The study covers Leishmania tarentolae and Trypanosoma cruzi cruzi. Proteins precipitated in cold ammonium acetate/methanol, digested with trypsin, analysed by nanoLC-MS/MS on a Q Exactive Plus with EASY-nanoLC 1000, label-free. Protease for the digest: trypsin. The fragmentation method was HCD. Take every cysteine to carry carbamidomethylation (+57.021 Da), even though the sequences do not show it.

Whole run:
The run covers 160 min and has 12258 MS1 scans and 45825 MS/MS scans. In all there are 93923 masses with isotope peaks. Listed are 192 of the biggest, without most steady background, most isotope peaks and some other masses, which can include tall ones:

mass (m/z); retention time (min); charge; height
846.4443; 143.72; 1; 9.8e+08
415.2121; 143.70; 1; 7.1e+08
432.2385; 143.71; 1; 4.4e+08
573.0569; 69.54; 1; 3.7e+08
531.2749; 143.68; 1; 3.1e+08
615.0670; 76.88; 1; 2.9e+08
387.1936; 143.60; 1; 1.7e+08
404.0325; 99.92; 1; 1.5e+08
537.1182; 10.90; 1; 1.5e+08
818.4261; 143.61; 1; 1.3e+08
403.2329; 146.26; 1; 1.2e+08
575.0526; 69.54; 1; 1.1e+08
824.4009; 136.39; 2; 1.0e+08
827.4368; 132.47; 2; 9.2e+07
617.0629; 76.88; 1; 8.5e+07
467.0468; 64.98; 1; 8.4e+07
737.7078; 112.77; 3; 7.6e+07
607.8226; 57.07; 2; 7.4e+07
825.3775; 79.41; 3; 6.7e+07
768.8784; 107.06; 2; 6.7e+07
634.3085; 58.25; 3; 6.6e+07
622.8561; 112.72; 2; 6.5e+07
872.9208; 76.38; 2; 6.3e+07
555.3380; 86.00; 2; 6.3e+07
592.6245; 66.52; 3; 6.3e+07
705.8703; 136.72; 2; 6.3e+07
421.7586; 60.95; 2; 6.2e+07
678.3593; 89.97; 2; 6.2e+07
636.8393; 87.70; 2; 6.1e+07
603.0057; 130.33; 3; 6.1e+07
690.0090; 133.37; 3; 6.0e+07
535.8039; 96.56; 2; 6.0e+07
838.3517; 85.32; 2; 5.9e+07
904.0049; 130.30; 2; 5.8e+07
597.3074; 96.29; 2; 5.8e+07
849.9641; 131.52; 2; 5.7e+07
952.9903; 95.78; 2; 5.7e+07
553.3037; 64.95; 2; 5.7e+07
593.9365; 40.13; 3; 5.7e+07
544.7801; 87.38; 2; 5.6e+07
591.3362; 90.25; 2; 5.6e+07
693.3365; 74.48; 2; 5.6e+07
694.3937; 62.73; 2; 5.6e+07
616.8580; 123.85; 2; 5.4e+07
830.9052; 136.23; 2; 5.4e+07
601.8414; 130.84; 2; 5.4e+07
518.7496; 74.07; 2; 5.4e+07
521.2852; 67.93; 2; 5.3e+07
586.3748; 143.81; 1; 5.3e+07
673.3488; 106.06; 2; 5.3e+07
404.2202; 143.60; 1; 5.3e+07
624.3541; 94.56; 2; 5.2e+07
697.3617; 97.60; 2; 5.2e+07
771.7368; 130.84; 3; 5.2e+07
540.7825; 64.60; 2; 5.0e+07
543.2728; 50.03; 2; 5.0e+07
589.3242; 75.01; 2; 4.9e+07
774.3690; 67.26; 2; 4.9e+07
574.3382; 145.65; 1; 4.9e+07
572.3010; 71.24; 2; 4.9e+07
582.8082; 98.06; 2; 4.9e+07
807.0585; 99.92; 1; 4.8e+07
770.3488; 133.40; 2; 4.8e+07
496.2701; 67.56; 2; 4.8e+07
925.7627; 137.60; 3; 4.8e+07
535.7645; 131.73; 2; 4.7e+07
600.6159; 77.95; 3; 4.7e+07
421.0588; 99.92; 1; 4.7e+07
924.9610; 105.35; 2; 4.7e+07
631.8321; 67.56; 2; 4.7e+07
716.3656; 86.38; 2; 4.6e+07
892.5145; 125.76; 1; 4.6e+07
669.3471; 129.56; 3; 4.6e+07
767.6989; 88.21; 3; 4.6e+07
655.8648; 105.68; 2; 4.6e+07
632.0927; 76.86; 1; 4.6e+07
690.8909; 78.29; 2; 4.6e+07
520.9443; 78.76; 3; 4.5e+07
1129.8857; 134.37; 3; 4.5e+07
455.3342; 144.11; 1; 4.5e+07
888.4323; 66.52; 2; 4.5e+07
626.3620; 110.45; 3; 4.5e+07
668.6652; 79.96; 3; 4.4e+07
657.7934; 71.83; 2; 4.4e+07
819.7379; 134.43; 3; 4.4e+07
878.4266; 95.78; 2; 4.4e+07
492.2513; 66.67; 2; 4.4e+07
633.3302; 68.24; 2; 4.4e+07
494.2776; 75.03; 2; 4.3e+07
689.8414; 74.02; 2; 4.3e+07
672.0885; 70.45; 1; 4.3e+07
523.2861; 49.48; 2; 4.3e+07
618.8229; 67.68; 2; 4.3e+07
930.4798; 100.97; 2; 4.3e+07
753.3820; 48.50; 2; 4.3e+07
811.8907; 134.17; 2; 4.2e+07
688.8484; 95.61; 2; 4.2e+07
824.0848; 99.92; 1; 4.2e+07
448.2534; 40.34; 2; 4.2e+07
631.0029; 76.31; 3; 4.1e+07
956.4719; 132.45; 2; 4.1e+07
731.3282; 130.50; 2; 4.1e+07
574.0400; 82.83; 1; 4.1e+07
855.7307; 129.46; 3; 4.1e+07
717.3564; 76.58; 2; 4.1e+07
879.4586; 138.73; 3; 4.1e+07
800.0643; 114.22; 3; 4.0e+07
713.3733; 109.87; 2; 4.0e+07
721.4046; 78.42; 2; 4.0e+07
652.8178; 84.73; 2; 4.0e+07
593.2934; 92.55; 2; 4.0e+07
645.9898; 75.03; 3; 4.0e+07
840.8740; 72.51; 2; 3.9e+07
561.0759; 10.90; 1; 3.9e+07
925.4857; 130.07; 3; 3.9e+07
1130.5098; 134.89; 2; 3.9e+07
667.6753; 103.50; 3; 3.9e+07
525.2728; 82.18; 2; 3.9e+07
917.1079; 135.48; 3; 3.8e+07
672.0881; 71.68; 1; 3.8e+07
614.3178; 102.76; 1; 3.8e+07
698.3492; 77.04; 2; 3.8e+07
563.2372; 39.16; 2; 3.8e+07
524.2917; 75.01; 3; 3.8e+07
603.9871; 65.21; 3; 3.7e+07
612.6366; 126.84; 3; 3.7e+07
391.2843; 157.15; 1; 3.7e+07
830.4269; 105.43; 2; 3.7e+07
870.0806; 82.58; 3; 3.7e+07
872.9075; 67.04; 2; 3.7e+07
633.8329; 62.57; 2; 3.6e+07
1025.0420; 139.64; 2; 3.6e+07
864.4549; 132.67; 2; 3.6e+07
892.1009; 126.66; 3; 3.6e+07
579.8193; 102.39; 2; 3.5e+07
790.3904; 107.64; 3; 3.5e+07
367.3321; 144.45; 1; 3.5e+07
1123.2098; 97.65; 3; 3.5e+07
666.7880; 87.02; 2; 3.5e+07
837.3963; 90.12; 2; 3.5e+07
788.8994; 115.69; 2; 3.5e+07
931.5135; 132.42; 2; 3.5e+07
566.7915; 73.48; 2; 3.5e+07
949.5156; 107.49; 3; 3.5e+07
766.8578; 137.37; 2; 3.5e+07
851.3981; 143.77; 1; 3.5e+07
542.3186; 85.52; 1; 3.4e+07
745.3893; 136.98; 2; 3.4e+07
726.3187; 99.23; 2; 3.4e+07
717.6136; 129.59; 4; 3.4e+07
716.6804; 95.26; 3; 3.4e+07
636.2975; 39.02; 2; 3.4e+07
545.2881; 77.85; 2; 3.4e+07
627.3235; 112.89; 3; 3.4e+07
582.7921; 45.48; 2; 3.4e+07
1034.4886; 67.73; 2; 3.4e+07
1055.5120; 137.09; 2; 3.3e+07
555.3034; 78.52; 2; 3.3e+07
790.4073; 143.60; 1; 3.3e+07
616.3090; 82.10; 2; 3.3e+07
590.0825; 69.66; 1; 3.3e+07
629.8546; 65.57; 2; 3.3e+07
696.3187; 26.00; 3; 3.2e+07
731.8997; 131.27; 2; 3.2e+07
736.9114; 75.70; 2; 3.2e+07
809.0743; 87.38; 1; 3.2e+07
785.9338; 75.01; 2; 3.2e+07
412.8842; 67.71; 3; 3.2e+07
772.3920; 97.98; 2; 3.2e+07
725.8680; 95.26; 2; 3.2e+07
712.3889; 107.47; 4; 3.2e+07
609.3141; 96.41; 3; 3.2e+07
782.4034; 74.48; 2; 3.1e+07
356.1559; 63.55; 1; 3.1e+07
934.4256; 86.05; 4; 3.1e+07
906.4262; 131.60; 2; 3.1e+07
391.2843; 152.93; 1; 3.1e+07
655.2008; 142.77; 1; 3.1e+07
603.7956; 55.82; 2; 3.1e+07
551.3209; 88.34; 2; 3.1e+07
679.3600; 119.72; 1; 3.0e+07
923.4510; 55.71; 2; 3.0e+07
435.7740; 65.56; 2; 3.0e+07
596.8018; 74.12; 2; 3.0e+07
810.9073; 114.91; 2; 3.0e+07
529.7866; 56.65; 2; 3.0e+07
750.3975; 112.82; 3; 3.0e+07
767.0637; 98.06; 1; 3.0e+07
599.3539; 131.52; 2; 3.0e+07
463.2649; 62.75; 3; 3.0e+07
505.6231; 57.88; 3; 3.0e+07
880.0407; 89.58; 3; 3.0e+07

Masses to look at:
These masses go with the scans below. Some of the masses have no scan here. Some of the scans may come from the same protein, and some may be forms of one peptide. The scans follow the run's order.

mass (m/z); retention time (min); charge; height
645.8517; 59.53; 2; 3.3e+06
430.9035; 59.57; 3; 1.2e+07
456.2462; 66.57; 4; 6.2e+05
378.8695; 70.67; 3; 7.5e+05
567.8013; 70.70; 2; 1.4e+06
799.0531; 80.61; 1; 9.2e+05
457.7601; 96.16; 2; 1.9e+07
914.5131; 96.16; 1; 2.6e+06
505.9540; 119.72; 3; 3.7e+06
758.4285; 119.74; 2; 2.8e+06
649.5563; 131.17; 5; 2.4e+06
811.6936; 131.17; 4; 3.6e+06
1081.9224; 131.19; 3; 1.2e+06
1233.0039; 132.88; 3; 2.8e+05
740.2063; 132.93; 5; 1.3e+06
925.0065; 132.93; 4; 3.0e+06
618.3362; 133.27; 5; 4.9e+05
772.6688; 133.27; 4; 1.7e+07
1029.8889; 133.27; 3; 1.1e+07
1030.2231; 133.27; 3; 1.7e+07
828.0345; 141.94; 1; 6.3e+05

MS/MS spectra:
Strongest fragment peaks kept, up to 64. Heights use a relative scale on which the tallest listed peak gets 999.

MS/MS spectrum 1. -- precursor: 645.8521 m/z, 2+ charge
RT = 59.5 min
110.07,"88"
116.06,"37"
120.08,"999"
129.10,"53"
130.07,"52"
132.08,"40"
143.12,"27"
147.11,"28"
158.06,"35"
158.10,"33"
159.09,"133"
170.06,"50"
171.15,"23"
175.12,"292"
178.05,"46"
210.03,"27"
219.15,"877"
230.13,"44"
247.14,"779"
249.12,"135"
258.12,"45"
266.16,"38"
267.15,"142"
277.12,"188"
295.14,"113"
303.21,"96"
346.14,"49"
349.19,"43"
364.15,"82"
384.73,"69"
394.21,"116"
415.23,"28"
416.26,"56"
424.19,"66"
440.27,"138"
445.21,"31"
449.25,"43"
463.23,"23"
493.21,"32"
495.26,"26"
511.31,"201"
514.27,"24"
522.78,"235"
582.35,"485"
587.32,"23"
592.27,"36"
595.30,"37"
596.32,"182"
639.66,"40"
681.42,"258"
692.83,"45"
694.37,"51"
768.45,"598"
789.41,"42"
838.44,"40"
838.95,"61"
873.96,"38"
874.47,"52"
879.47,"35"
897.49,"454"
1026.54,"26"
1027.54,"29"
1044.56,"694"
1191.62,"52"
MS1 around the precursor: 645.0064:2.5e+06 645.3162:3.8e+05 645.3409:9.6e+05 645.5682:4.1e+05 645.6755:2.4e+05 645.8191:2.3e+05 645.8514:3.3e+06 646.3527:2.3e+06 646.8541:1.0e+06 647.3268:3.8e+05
Annotation: 110.07 [imm(H)], 120.08 [imm(F)], 175.12 [y1], 219.15 [a2], 247.14 [b2], 249.12 [internal-FE-CO], 266.16 [internal-HK], 267.15 [internal-FF-CO], 277.12 [internal-FE], 295.14 [internal-FF], 303.21 [y2], 346.14 [internal-FES-H2O], 364.15 [internal-FES], 384.73 [y7++], 394.21 [b3], 424.19 [internal-FFE], 440.27 [y3], 449.25 [y8++], 511.31 [y4], 514.27 [y9-NH3++], 522.78 [y9++], 582.35 [y5], 587.32 [y10-H2O++], 592.27 [b5-H2O], 596.32 [y10++], 681.42 [y6], 768.45 [y7], 879.47 [y8-H2O], 897.49 [y8], 1026.54 [y9-H2O], 1027.54 [y9-NH3], 1044.56 [y9], 1191.62 [y10]
Peptide candidates:
- VFFESVAAHKR - 99%
From: Uncharacterized protein (LtaPh_2706400, A0A640KK59)

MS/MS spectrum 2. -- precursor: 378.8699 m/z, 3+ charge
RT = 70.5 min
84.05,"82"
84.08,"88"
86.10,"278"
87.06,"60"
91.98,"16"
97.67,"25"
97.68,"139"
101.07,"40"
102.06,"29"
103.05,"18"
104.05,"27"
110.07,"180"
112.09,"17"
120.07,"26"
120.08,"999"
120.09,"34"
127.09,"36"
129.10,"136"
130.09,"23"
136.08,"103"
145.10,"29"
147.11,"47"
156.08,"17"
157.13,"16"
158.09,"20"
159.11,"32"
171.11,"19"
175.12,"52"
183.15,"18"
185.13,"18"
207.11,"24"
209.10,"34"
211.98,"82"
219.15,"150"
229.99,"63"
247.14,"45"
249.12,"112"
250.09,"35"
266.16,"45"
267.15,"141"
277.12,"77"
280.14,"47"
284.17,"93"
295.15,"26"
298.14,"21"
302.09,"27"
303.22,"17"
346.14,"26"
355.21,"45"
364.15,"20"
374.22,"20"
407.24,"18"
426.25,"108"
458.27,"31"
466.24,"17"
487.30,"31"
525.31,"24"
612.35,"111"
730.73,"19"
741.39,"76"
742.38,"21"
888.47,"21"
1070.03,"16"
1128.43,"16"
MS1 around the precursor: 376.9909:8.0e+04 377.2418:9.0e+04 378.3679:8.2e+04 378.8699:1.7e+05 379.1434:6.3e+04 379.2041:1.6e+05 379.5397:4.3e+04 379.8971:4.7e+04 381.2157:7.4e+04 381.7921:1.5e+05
Against scan 1, this peptide measures about 156.10 Da lighter. Recurring here: scan 1's b2. Shifted by that mass: scan 1's y2 to 147.11 (y1 here), y3 to 284.17 (y2 here), y4 to 355.21 (y3 here), y5 to 426.25 (y4 here), y6 to 525.31 (y5 here).
Annotation: 84.05 [imm(E-H2O)], 84.08 [imm(K-NH3)], 102.06 [imm(E)], 110.07 [imm(H)], 120.08 [imm(F)], 129.10 [y1-H2O], 130.09 [y1-NH3], 147.11 [y1], 171.11 [internal-VA], 209.10 [internal-AH], 219.15 [a2], 247.14 [b2], 249.12 [internal-FE-CO], 266.16 [y2-H2O], 267.15 [y2-NH3], 277.12 [internal-FE], 280.14 [internal-AAH], 284.17 [y2], 295.15 [internal-FF], 346.14 [internal-FES-H2O], 355.21 [y3], 364.15 [internal-FES], 426.25 [y4], 525.31 [y5], 612.35 [y6], 741.39 [y7], 888.47 [y8]
Peptide candidates:
- VFFESVAAHK - 99%
From: Uncharacterized protein (LtaPh_2706400, A0A640KK59)

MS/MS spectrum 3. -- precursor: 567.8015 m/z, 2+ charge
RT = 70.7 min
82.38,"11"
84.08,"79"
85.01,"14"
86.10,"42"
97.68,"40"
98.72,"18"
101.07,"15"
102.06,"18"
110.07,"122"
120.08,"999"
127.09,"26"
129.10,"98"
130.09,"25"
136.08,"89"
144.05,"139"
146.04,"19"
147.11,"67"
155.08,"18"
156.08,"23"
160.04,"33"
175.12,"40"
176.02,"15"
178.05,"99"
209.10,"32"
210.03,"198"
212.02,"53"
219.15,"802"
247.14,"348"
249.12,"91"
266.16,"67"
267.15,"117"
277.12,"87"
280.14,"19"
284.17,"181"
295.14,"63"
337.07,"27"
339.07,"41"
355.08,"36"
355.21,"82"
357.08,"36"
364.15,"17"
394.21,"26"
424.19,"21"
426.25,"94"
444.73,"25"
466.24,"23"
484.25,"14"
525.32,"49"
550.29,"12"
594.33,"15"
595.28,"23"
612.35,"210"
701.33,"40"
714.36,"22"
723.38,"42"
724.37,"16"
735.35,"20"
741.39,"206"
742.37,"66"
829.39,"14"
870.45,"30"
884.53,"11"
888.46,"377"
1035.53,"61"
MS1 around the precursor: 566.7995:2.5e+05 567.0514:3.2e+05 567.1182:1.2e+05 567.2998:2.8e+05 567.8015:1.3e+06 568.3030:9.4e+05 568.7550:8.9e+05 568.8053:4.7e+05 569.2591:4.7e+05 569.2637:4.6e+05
The same neutral mass as scan 2, at another charge and at about the same time. The peaks in common include scan 2's y1, y2, y3, y4, y5, y6, y7 and y8.
Annotation: 84.08 [imm(K-NH3)], 102.06 [imm(E)], 110.07 [imm(H)], 120.08 [imm(F)], 129.10 [y1-H2O], 130.09 [y1-NH3], 147.11 [y1], 209.10 [internal-AH], 219.15 [a2], 247.14 [b2], 249.12 [internal-FE-CO], 266.16 [y2-H2O], 267.15 [y2-NH3], 277.12 [internal-FE], 280.14 [internal-AAH], 284.17 [y2], 295.14 [internal-FF], 355.21 [y3], 364.15 [internal-FES], 394.21 [b3], 424.19 [internal-FFE], 426.25 [y4], 444.73 [y8++], 525.32 [y5], 594.33 [y6-H2O], 612.35 [y6], 723.38 [y7-H2O], 724.37 [y7-NH3], 741.39 [y7], 870.45 [y8-H2O], 888.46 [y8], 1035.53 [y9]
Peptide candidates:
- VFFESVAAHK - 99%
From: Uncharacterized protein (LtaPh_2706400, A0A640KK59)

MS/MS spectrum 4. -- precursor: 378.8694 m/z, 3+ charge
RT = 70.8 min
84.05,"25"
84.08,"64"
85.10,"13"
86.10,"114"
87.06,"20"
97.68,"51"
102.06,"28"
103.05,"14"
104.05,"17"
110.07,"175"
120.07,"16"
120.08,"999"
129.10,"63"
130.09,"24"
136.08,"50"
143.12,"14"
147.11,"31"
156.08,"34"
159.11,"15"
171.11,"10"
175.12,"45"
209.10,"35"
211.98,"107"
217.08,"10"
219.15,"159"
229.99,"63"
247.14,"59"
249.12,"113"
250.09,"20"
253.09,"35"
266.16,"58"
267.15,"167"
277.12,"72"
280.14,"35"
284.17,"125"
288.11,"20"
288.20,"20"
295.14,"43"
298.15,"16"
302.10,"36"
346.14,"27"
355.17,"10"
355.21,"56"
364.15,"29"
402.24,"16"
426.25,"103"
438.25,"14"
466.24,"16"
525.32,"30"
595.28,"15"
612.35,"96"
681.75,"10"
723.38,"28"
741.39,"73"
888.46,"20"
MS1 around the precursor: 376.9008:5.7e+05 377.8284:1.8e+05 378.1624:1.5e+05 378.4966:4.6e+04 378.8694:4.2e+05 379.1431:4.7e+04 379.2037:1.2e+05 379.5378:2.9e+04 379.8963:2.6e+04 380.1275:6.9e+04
The same precursor as scan 2 and at about the same time. Recurring here: that scan's y1, y2, y3, y4, y5, y6, y7 and y8.
Annotation: 84.05 [imm(E-H2O)], 84.08 [imm(K-NH3)], 102.06 [imm(E)], 110.07 [imm(H)], 120.08 [imm(F)], 129.10 [y1-H2O], 130.09 [y1-NH3], 143.12 [internal-VA-CO], 147.11 [y1], 171.11 [internal-VA], 209.10 [internal-AH], 217.08 [internal-ES], 219.15 [a2], 247.14 [b2], 249.12 [internal-FE-CO], 266.16 [y2-H2O], 267.15 [y2-NH3], 277.12 [internal-FE], 280.14 [internal-AAH], 284.17 [y2], 295.14 [internal-FF], 346.14 [internal-FES-H2O], 355.21 [y3], 364.15 [internal-FES], 426.25 [y4], 525.32 [y5], 612.35 [y6], 723.38 [y7-H2O], 741.39 [y7], 888.46 [y8]
Peptide candidates:
- VFFESVAAHK - 99%
From: Uncharacterized protein (LtaPh_2706400, A0A640KK59)

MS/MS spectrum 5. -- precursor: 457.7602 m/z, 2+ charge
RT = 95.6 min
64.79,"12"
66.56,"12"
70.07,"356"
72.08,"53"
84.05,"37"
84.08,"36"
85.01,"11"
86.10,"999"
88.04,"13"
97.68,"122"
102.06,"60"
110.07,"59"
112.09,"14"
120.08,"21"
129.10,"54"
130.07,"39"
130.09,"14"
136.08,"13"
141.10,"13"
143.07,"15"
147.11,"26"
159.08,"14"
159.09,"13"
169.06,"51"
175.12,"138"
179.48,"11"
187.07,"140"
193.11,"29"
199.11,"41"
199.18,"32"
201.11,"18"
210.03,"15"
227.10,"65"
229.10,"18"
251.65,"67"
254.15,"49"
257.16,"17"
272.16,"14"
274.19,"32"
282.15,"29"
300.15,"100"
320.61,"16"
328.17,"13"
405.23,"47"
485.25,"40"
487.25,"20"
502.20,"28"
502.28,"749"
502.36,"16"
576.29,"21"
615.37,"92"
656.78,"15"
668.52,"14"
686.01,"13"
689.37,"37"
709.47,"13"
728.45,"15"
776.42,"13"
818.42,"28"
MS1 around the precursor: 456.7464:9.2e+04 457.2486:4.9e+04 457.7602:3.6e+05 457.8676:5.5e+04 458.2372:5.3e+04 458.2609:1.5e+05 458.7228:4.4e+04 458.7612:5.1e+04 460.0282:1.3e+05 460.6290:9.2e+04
Annotation: 70.07 [imm(P)], 72.08 [imm(V)], 84.05 [imm(E-H2O)], 86.10 [imm(L/I)], 102.06 [a1], 112.09 [imm(R-NH3)], 159.08 [a2], 169.06 [b2-H2O], 175.12 [y1], 187.07 [b2], 201.11 [internal-PM-CO], 229.10 [internal-PM], 251.65 [y4++], 257.16 [y2-NH3], 272.16 [a3], 274.19 [y2], 282.15 [b3-H2O], 300.15 [b3], 328.17 [internal-PMV], 405.23 [y3], 485.25 [y4-NH3], 502.28 [y4], 615.37 [y5], 728.45 [y6]
Peptide candidates:
- EGLLPMVR - 99%
From: Uncharacterized protein (LtaPh_2706400, A0A640KK59)

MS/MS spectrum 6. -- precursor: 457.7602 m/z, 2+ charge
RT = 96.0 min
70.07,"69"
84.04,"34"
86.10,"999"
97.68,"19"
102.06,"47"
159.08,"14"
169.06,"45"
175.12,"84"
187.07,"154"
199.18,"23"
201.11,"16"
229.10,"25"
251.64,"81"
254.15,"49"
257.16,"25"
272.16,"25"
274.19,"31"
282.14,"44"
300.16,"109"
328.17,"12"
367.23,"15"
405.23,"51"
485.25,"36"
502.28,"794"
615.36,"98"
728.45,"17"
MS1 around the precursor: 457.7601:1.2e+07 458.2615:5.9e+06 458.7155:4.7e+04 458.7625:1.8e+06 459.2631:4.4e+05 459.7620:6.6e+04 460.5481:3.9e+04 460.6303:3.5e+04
The same precursor as scan 5 and at about the same time. Shared peaks include that scan's b3, y1, y2, y3, y4, y4++, y5 and y6.
Annotation: 70.07 [imm(P)], 84.04 [imm(E-H2O)], 86.10 [imm(L/I)], 102.06 [a1], 159.08 [a2], 169.06 [b2-H2O], 175.12 [y1], 187.07 [b2], 201.11 [internal-PM-CO], 229.10 [internal-PM], 251.64 [y4++], 257.16 [y2-NH3], 272.16 [a3], 274.19 [y2], 282.14 [b3-H2O], 300.16 [b3], 328.17 [internal-PMV], 405.23 [y3], 485.25 [y4-NH3], 502.28 [y4], 615.36 [y5], 728.45 [y6]
Peptide candidates:
- EGLLPMVR - 99%
From: Uncharacterized protein (LtaPh_2706400, A0A640KK59)

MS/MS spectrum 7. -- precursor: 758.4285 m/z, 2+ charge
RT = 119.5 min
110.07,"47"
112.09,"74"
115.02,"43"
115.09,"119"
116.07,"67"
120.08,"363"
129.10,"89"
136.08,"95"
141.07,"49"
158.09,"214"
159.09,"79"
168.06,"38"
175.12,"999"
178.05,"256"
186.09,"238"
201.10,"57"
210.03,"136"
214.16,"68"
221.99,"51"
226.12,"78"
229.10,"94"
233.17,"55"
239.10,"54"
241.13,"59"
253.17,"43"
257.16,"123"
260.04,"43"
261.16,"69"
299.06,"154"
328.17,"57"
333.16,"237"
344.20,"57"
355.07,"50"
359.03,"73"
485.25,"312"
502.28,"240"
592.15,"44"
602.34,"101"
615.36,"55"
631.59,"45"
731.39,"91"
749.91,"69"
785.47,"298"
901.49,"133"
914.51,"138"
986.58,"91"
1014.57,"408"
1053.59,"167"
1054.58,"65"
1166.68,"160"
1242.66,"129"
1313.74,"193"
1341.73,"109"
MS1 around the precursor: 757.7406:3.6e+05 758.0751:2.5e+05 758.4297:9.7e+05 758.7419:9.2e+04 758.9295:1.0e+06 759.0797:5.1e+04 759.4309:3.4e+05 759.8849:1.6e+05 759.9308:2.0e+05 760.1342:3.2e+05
Against scan 5, the neutral mass is about 601.34 Da heavier. Shared peaks include that scan's y1, y4 and y5. Moved by the same mass: that scan's b3 to 901.49 (b8 here).
Annotation: 112.09 [imm(R-NH3)], 120.08 [imm(F)], 158.09 [a2], 175.12 [y1], 186.09 [b2], 201.10 [internal-PM-CO], 229.10 [internal-PM], 233.17 [internal-FL-CO], 257.16 [y2-NH3], 261.16 [internal-FL], 328.17 [internal-PMV], 333.16 [b3], 485.25 [y4-NH3], 502.28 [y4], 602.34 [b5], 615.36 [y5], 731.39 [b6], 749.91 [parent-NH3++], 785.47 [y7], 901.49 [b8], 914.51 [y8], 986.58 [a9], 1014.57 [b9], 1053.59 [y9-NH3], 1166.68 [y10-NH3], 1242.66 [b11], 1313.74 [y11-NH3], 1341.73 [b12]
Peptide candidates:
- NAFLREGLLPMVR - 99%
From: Uncharacterized protein (LtaPh_2706400, A0A640KK59)

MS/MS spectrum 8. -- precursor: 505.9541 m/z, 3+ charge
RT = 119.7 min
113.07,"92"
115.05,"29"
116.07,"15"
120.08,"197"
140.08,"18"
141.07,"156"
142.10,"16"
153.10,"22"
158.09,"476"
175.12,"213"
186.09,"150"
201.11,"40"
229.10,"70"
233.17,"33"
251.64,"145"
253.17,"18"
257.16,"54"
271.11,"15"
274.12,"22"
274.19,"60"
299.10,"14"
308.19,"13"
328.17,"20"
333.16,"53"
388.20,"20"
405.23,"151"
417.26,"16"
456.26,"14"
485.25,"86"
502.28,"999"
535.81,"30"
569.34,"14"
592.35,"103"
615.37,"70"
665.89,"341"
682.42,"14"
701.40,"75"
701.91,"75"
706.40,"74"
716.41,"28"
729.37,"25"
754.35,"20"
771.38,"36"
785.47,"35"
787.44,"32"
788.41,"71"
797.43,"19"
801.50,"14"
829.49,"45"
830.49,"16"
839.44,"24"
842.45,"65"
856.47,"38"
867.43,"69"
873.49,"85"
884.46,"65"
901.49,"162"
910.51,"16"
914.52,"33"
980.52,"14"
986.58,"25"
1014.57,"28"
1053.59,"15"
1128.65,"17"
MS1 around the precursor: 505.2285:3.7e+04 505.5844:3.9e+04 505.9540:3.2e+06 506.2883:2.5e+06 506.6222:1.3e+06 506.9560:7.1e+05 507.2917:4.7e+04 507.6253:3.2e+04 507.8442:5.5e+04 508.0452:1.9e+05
The same neutral mass as scan 7, in a different charge state and at about the same time. Shared peaks include scan 7's b3, b8, b9, y1, y4, y5, y7 and y8.
Annotation: 120.08 [imm(F)], 158.09 [a2], 175.12 [y1], 186.09 [b2], 201.11 [internal-PM-CO], 229.10 [internal-PM], 251.64 [y4++], 257.16 [y2-NH3], 274.19 [y2], 308.19 [y5++], 328.17 [internal-PMV], 333.16 [b3], 388.20 [y3-NH3], 405.23 [y3], 417.26 [internal-FLR], 456.26 [internal-LREG], 485.25 [y4-NH3], 502.28 [y4], 535.81 [y9++], 592.35 [y10++], 615.37 [y5], 665.89 [y11++], 701.40 [y12++], 701.91 [y12++ isotope], 771.38 [b7-NH3], 785.47 [y7], 788.41 [b7], 873.49 [a8], 884.46 [b8-NH3], 901.49 [b8], 914.52 [y8], 986.58 [a9], 1014.57 [b9], 1053.59 [y9-NH3]
Peptide candidates:
- NAFLREGLLPMVR - 99%
From: Uncharacterized protein (LtaPh_2706400, A0A640KK59)

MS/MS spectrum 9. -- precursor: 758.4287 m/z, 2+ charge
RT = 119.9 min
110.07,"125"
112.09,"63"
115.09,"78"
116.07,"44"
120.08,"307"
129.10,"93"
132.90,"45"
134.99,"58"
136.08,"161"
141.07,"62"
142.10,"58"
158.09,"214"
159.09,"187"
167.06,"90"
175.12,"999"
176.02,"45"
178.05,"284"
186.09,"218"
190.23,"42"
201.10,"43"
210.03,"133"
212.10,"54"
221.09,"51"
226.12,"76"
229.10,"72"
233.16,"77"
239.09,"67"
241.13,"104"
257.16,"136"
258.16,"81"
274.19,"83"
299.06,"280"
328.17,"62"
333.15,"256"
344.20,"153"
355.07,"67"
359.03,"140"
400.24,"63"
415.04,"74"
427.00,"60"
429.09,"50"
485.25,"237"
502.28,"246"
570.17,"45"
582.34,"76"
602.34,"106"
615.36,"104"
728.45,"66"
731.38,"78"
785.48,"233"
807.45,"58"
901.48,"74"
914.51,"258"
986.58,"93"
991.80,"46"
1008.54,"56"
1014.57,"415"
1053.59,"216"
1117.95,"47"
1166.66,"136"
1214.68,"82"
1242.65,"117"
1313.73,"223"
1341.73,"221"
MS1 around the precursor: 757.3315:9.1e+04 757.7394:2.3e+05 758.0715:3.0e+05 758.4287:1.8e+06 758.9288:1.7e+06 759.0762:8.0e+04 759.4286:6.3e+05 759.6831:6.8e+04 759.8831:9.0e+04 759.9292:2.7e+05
Same precursor as scan 7 and at about the same time. Shared peaks include scan 7's b9, b11, b12, y1, y4, y5, y7 and y8.
Annotation: 112.09 [imm(R-NH3)], 120.08 [imm(F)], 158.09 [a2], 175.12 [y1], 186.09 [b2], 201.10 [internal-PM-CO], 229.10 [internal-PM], 257.16 [y2-NH3], 274.19 [y2], 328.17 [internal-PMV], 333.15 [b3], 485.25 [y4-NH3], 502.28 [y4], 602.34 [b5], 615.36 [y5], 728.45 [y6], 731.38 [b6], 785.48 [y7], 901.48 [b8], 914.51 [y8], 986.58 [a9], 1014.57 [b9], 1053.59 [y9-NH3], 1166.66 [y10-NH3], 1242.65 [b11], 1313.73 [y11-NH3], 1341.73 [b12]
Peptide candidates:
- NAFLREGLLPMVR - 99%
From: Uncharacterized protein (LtaPh_2706400, A0A640KK59)

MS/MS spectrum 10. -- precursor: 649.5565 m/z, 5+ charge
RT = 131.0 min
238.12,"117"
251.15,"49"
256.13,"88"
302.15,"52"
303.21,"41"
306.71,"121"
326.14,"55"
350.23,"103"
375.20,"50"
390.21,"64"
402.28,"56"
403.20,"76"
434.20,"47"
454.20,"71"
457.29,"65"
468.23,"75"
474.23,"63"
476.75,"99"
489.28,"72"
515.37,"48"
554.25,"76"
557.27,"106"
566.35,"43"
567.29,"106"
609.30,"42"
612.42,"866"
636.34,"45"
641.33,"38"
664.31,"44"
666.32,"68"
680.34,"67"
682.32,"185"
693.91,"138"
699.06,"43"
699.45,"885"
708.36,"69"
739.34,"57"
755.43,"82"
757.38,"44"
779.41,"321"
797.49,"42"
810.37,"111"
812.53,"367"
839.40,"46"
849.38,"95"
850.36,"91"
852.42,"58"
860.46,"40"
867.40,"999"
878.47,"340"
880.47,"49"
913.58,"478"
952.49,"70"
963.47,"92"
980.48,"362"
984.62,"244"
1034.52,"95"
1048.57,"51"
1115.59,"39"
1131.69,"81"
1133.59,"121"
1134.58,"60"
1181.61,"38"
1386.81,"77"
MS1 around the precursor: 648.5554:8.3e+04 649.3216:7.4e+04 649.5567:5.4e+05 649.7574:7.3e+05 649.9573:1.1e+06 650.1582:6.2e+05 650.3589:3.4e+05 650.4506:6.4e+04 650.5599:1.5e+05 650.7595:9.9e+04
Annotation: 238.12 [internal-PSA-H2O], 251.15 [internal-HL], 256.13 [internal-PSA], 303.21 [y2], 306.71 [y5++], 326.14 [internal-STH], 350.23 [y6++], 402.28 [y3], 403.20 [internal-PSAF], 434.20 [b9++], 454.20 [b5], 457.29 [y8++], 474.23 [internal-PSAFA], 515.37 [y4], 566.35 [y10++], 567.29 [b6], 612.42 [y5], 664.31 [b7-H2O], 682.32 [b7], 693.91 [y13++], 699.45 [y6], 755.43 [y21+++], 810.37 [b8], 812.53 [y7], 839.40 [a9], 849.38 [b9-H2O], 850.36 [b9-NH3], 867.40 [b9], 913.58 [y8], 952.49 [a10], 963.47 [b10-NH3], 980.48 [b10], 984.62 [y9], 1131.69 [y10], 1386.81 [y13]
Peptide candidates:
- GASTHLDQGIVATEQHLVPSAFATLSPIVKR - 99%
From: Uncharacterized protein (LtaPh_2706400, A0A640KK59)

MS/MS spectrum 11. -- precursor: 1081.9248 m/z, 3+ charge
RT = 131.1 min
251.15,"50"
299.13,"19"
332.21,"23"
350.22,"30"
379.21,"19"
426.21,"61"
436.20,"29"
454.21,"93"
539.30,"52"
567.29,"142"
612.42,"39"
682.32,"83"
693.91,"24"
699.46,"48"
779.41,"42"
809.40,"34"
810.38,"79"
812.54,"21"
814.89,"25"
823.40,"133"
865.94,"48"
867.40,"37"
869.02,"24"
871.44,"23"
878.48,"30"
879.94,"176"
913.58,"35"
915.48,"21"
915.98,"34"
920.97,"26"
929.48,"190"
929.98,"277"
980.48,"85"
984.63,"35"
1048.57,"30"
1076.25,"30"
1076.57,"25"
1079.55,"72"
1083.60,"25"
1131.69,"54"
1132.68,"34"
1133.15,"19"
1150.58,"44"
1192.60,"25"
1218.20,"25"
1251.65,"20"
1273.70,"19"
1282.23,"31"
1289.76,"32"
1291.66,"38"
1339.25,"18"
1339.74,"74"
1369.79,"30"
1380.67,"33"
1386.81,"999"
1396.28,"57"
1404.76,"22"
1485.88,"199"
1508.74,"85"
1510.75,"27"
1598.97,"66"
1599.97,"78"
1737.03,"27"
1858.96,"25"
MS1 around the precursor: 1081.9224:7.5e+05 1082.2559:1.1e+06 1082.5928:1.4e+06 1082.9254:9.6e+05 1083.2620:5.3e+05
Same neutral mass as scan 10, in a different charge state and at about the same time. Shared peaks include that scan's y5, y6, y7, y8, y9, y10, y13 and y13++.
Annotation: 251.15 [internal-HL], 299.13 [b4-H2O], 350.22 [internal-HLV], 379.21 [internal-QHL], 426.21 [a5], 436.20 [b5-H2O], 454.21 [b5], 539.30 [a6], 567.29 [b6], 612.42 [y5], 682.32 [b7], 693.91 [y13++], 699.46 [y6], 810.38 [b8], 812.54 [y7], 814.89 [b16-NH3++], 823.40 [b16++], 867.40 [b9], 871.44 [b17-NH3++], 879.94 [b17++], 913.58 [y8], 920.97 [b18-NH3++], 929.48 [b18++], 929.98 [b18++ isotope], 980.48 [b10], 984.63 [y9], 1076.25 [parent-NH3+++], 1079.55 [b11], 1131.69 [y10], 1150.58 [b12], 1251.65 [b13], 1289.76 [y12], 1339.25 [y25++], 1369.79 [y13-NH3], 1380.67 [b14], 1386.81 [y13], 1485.88 [y14], 1508.74 [b15], 1598.97 [y15], 1599.97 [y15 isotope]
Peptide candidates:
- GASTHLDQGIVATEQHLVPSAFATLSPIVKR - 99%
From: Uncharacterized protein (LtaPh_2706400, A0A640KK59)

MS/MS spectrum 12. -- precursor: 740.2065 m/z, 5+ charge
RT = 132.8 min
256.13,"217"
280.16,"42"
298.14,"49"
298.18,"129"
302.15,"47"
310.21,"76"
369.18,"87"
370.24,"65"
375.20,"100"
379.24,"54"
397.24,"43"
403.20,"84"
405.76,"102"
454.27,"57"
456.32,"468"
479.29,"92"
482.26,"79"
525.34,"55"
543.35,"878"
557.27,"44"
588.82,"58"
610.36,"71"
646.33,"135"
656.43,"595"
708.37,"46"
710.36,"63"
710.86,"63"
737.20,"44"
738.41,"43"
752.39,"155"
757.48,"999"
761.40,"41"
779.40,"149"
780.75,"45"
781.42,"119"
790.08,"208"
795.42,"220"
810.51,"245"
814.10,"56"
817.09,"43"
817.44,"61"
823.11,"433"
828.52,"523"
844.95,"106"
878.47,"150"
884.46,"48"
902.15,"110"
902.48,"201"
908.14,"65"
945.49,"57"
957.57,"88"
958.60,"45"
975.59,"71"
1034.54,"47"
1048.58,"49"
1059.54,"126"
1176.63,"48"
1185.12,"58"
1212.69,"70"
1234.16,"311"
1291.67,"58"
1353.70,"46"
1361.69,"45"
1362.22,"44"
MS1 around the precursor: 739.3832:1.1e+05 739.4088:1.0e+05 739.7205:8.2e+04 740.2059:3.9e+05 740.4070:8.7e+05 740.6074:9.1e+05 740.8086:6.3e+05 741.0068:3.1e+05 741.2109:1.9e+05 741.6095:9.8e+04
Annotation: 256.13 [internal-PSA], 280.16 [internal-LSP-H2O], 298.14 [internal-PAE], 298.18 [internal-LSP], 310.21 [internal-LVP], 369.18 [b4], 370.24 [y7-H2O++], 379.24 [y7++], 397.24 [internal-LVPS], 403.20 [internal-PSAF], 405.76 [y8-H2O++], 454.27 [a5], 456.32 [y4], 479.29 [y9-H2O++], 482.26 [b5], 525.34 [y5-H2O], 543.35 [y5], 588.82 [b12++], 610.36 [b6], 646.33 [b13++], 656.43 [y6], 710.36 [b14++], 710.86 [b14++ isotope], 738.41 [b8], 752.39 [b22+++], 757.48 [y7], 790.08 [b23+++], 795.42 [b16++], 810.51 [y8-H2O], 823.11 [b24+++], 828.52 [y8], 844.95 [b17++], 884.46 [b26+++], 908.14 [b27+++], 957.57 [y9-H2O], 975.59 [y9], 1059.54 [b21++], 1176.63 [b12], 1212.69 [y12-H2O], 1234.16 [b24++], 1291.67 [b13], 1361.69 [b27++]
Peptide candidates:
- APAELKGASTHLDQGIVATEQHLVPSAFATLSPIVK - 99%
From: Uncharacterized protein (LtaPh_2706400, A0A640KK59)

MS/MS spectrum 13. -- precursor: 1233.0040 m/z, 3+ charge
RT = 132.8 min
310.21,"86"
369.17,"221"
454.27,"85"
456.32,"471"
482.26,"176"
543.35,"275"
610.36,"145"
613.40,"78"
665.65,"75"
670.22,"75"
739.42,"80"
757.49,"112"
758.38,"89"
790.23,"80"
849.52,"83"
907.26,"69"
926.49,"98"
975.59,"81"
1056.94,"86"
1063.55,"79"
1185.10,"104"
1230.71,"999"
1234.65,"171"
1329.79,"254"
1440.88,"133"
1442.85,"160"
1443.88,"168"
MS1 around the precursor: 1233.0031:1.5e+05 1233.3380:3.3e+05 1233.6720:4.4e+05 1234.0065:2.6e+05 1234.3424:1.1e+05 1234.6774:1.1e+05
The same neutral mass as scan 12, at another charge and at about the same time. Recurring here: scan 12's b4, b5, b6, y4, y5, y7 and y9.
Annotation: 310.21 [internal-LVP], 369.17 [b4], 454.27 [a5], 456.32 [y4], 482.26 [b5], 543.35 [y5], 610.36 [b6], 757.49 [y7], 926.49 [b10], 975.59 [y9], 1063.55 [b11], 1230.71 [y12], 1329.79 [y13], 1442.85 [y14]
Peptide candidates:
- APAELKGASTHLDQGIVATEQHLVPSAFATLSPIVK - 90%
From: Uncharacterized protein (LtaPh_2706400, A0A640KK59)

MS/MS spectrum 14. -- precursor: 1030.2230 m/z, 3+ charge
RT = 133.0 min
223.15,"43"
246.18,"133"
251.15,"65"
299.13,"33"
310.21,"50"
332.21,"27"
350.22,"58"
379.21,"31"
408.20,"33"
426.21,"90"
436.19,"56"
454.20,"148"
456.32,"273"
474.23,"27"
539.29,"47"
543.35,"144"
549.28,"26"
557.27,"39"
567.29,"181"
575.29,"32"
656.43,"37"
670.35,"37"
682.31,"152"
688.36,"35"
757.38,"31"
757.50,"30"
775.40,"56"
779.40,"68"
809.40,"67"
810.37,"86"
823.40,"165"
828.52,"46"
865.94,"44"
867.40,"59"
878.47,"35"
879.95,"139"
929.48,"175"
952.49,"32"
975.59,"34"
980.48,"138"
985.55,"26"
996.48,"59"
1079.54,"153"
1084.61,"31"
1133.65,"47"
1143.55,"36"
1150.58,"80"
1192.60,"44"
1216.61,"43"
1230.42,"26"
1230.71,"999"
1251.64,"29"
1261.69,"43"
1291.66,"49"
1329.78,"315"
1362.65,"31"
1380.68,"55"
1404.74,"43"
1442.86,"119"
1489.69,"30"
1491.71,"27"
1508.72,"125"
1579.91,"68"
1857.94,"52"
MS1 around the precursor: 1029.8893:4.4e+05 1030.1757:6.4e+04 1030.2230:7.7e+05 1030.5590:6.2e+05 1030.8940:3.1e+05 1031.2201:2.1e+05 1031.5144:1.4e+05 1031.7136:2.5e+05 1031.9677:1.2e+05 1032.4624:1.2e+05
Annotation: 223.15 [internal-HL-CO], 246.18 [y2], 251.15 [internal-HL], 299.13 [b4-H2O], 310.21 [internal-LVP], 350.22 [internal-HLV], 379.21 [internal-QHL], 426.21 [a5], 436.19 [b5-H2O], 454.20 [b5], 456.32 [y4], 474.23 [internal-PSAFA], 539.29 [a6], 543.35 [y5], 549.28 [b6-H2O], 567.29 [b6], 656.43 [y6], 682.31 [b7], 810.37 [b8], 823.40 [b16++], 828.52 [y8], 867.40 [b9], 879.95 [b17++], 929.48 [b18++], 952.49 [a10], 975.59 [y9], 980.48 [b10], 1079.54 [b11], 1133.65 [y11], 1150.58 [b12], 1216.61 [b24++], 1230.71 [y12], 1251.64 [b13], 1329.78 [y13], 1362.65 [b14-H2O], 1380.68 [b14], 1442.86 [y14], 1491.71 [b15-NH3], 1508.72 [b15], 1579.91 [y15], 1857.94 [b18]
Peptide candidates:
- GASTHLDQGIVATEQHLVPSAFATLSPIVK isolated at M+1 - 99%
From: Uncharacterized protein (LtaPh_2706400, A0A640KK59)

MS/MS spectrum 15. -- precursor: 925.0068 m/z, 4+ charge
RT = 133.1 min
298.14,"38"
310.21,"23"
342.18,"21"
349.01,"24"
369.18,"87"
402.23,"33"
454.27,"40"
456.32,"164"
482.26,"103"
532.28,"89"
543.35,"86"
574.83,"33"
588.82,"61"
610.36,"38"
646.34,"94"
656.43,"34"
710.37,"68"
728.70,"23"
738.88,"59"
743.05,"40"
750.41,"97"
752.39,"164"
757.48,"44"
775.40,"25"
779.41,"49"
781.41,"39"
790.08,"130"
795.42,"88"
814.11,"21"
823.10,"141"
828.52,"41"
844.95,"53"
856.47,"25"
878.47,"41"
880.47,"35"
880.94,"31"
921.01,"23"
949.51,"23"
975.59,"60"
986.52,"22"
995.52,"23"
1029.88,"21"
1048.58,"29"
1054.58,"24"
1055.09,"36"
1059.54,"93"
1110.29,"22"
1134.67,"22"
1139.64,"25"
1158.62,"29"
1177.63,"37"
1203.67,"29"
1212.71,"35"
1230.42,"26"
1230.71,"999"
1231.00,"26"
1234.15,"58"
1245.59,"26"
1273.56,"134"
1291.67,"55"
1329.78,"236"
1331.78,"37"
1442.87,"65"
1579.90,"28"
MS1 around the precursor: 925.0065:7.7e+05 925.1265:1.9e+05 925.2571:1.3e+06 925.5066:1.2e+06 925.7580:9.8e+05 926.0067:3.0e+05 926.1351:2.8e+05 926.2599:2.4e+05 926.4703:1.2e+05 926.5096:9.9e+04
Same neutral mass as scan 12, in a different charge state and at about the same time. Shared peaks include that scan's b24++, b24+++, y4, y5, y6, y7, y8 and y9.
Annotation: 298.14 [internal-PAE], 310.21 [internal-LVP], 369.18 [b4], 454.27 [a5], 456.32 [y4], 482.26 [b5], 532.28 [b11++], 543.35 [y5], 588.82 [b12++], 610.36 [b6], 646.34 [b13++], 656.43 [y6], 710.37 [b14++], 738.88 [b15++], 752.39 [b22+++], 757.48 [y7], 790.08 [b23+++], 795.42 [b16++], 823.10 [b24+++], 828.52 [y8], 844.95 [b17++], 880.47 [b18++], 975.59 [y9], 986.52 [b20-H2O++], 995.52 [b20++], 1029.88 [y30+++], 1054.58 [y20++], 1059.54 [b21++], 1110.29 [y32+++], 1139.64 [y22++], 1158.62 [b12-H2O], 1203.67 [y23++], 1212.71 [y12-H2O], 1230.71 [y12], 1234.15 [b24++], 1291.67 [b13], 1329.78 [y13], 1442.87 [y14], 1579.90 [y15]
Peptide candidates:
- APAELKGASTHLDQGIVATEQHLVPSAFATLSPIVK - 98%
From: Uncharacterized protein (LtaPh_2706400, A0A640KK59)

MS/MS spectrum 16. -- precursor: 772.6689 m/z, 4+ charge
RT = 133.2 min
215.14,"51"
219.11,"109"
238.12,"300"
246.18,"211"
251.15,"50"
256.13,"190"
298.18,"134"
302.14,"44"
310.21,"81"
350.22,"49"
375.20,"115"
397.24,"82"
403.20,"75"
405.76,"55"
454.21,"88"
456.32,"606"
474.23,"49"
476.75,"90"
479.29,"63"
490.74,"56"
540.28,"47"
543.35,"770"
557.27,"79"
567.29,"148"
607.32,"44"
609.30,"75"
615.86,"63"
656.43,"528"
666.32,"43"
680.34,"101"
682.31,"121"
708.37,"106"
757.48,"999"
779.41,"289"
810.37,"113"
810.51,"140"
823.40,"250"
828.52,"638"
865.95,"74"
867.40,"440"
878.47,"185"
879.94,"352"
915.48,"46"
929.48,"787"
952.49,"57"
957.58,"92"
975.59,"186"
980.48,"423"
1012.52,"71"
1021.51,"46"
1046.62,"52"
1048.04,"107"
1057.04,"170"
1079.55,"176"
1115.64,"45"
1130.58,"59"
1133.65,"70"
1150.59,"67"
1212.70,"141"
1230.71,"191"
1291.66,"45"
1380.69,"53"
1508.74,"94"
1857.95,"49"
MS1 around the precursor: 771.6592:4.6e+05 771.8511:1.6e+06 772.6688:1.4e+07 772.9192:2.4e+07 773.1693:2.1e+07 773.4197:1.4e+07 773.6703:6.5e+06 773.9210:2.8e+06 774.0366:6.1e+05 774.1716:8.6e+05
Relative to scan 10, the neutral mass is about 156.10 Da lighter. Shared peaks include scan 10's b5, b6, b7, b8, b9 and b10. Moved by the same mass: scan 10's y3 to 246.18 (y2 here), y5 to 456.32 (y4 here), y6 to 543.35 (y5 here), y7 to 656.43 (y6 here), y8 to 757.48 (y7 here).
Annotation: 215.14 [internal-TL], 219.11 [internal-AF], 238.12 [internal-PSA-H2O], 246.18 [y2], 251.15 [internal-HL], 256.13 [internal-PSA], 298.18 [internal-LSP], 310.21 [internal-LVP], 350.22 [internal-HLV], 397.24 [internal-LVPS], 403.20 [internal-PSAF], 405.76 [y8-H2O++], 454.21 [b5], 456.32 [y4], 474.23 [internal-PSAFA], 479.29 [y9-H2O++], 490.74 [b10++], 540.28 [b11++], 543.35 [y5], 567.29 [b6], 615.86 [y12++], 656.43 [y6], 682.31 [b7], 757.48 [y7], 810.37 [b8], 810.51 [y8-H2O], 823.40 [b16++], 828.52 [y8], 867.40 [b9], 879.94 [b17++], 929.48 [b18++], 952.49 [a10], 957.58 [y9-H2O], 975.59 [y9], 980.48 [b10], 1012.52 [b20-H2O++], 1021.51 [b20++], 1046.62 [y10], 1048.04 [b21-H2O++], 1057.04 [b21++], 1079.55 [b11], 1115.64 [y11-H2O], 1130.58 [b22++], 1133.65 [y11], 1150.59 [b12], 1212.70 [y12-H2O], 1230.71 [y12], 1380.69 [b14], 1508.74 [b15], 1857.95 [b18]
Peptide candidates:
- GASTHLDQGIVATEQHLVPSAFATLSPIVK - 99%
From: Uncharacterized protein (LtaPh_2706400, A0A640KK59)

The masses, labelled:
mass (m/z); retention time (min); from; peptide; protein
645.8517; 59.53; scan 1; VFFESVAAHKR; Uncharacterized protein (A0A640KK59)
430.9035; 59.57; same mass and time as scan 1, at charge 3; VFFESVAAHKR; Uncharacterized protein (A0A640KK59)
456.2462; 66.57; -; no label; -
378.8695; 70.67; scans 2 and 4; VFFESVAAHK; Uncharacterized protein (A0A640KK59)
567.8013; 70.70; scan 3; VFFESVAAHK; Uncharacterized protein (A0A640KK59)
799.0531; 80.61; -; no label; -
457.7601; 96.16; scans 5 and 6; EGLLPMVR; Uncharacterized protein (A0A640KK59)
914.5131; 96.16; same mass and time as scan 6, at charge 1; EGLLPMVR; Uncharacterized protein (A0A640KK59)
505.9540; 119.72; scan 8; NAFLREGLLPMVR; Uncharacterized protein (A0A640KK59)
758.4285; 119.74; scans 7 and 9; NAFLREGLLPMVR; Uncharacterized protein (A0A640KK59)
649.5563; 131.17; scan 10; GASTHLDQGIVATEQHLVPSAFATLSPIVKR; Uncharacterized protein (A0A640KK59)
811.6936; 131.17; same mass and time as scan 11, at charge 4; GASTHLDQGIVATEQHLVPSAFATLSPIVKR; Uncharacterized protein (A0A640KK59)
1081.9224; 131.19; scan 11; GASTHLDQGIVATEQHLVPSAFATLSPIVKR; Uncharacterized protein (A0A640KK59)
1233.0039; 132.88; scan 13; APAELKGASTHLDQGIVATEQHLVPSAFATLSPIVK; Uncharacterized protein (A0A640KK59)
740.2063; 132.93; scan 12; APAELKGASTHLDQGIVATEQHLVPSAFATLSPIVK; Uncharacterized protein (A0A640KK59)
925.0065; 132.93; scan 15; APAELKGASTHLDQGIVATEQHLVPSAFATLSPIVK; Uncharacterized protein (A0A640KK59)
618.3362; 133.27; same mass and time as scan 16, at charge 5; GASTHLDQGIVATEQHLVPSAFATLSPIVK; Uncharacterized protein (A0A640KK59)
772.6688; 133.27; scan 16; GASTHLDQGIVATEQHLVPSAFATLSPIVK; Uncharacterized protein (A0A640KK59)
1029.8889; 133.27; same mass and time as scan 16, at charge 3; GASTHLDQGIVATEQHLVPSAFATLSPIVK; Uncharacterized protein (A0A640KK59)
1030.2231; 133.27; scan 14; GASTHLDQGIVATEQHLVPSAFATLSPIVK isolated at M+1; Uncharacterized protein (A0A640KK59)
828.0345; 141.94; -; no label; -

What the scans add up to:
- Scans 1, 2, 3, 4, 5, 6, 7, 8, 9, 10, 11, 12, 13, 14, 15 and 16: 7 peptides of Uncharacterized protein (LtaPh_2706400, A0A640KK59). These scans cover residues 255-267, 281-291 and 343-379 of its 891 residues.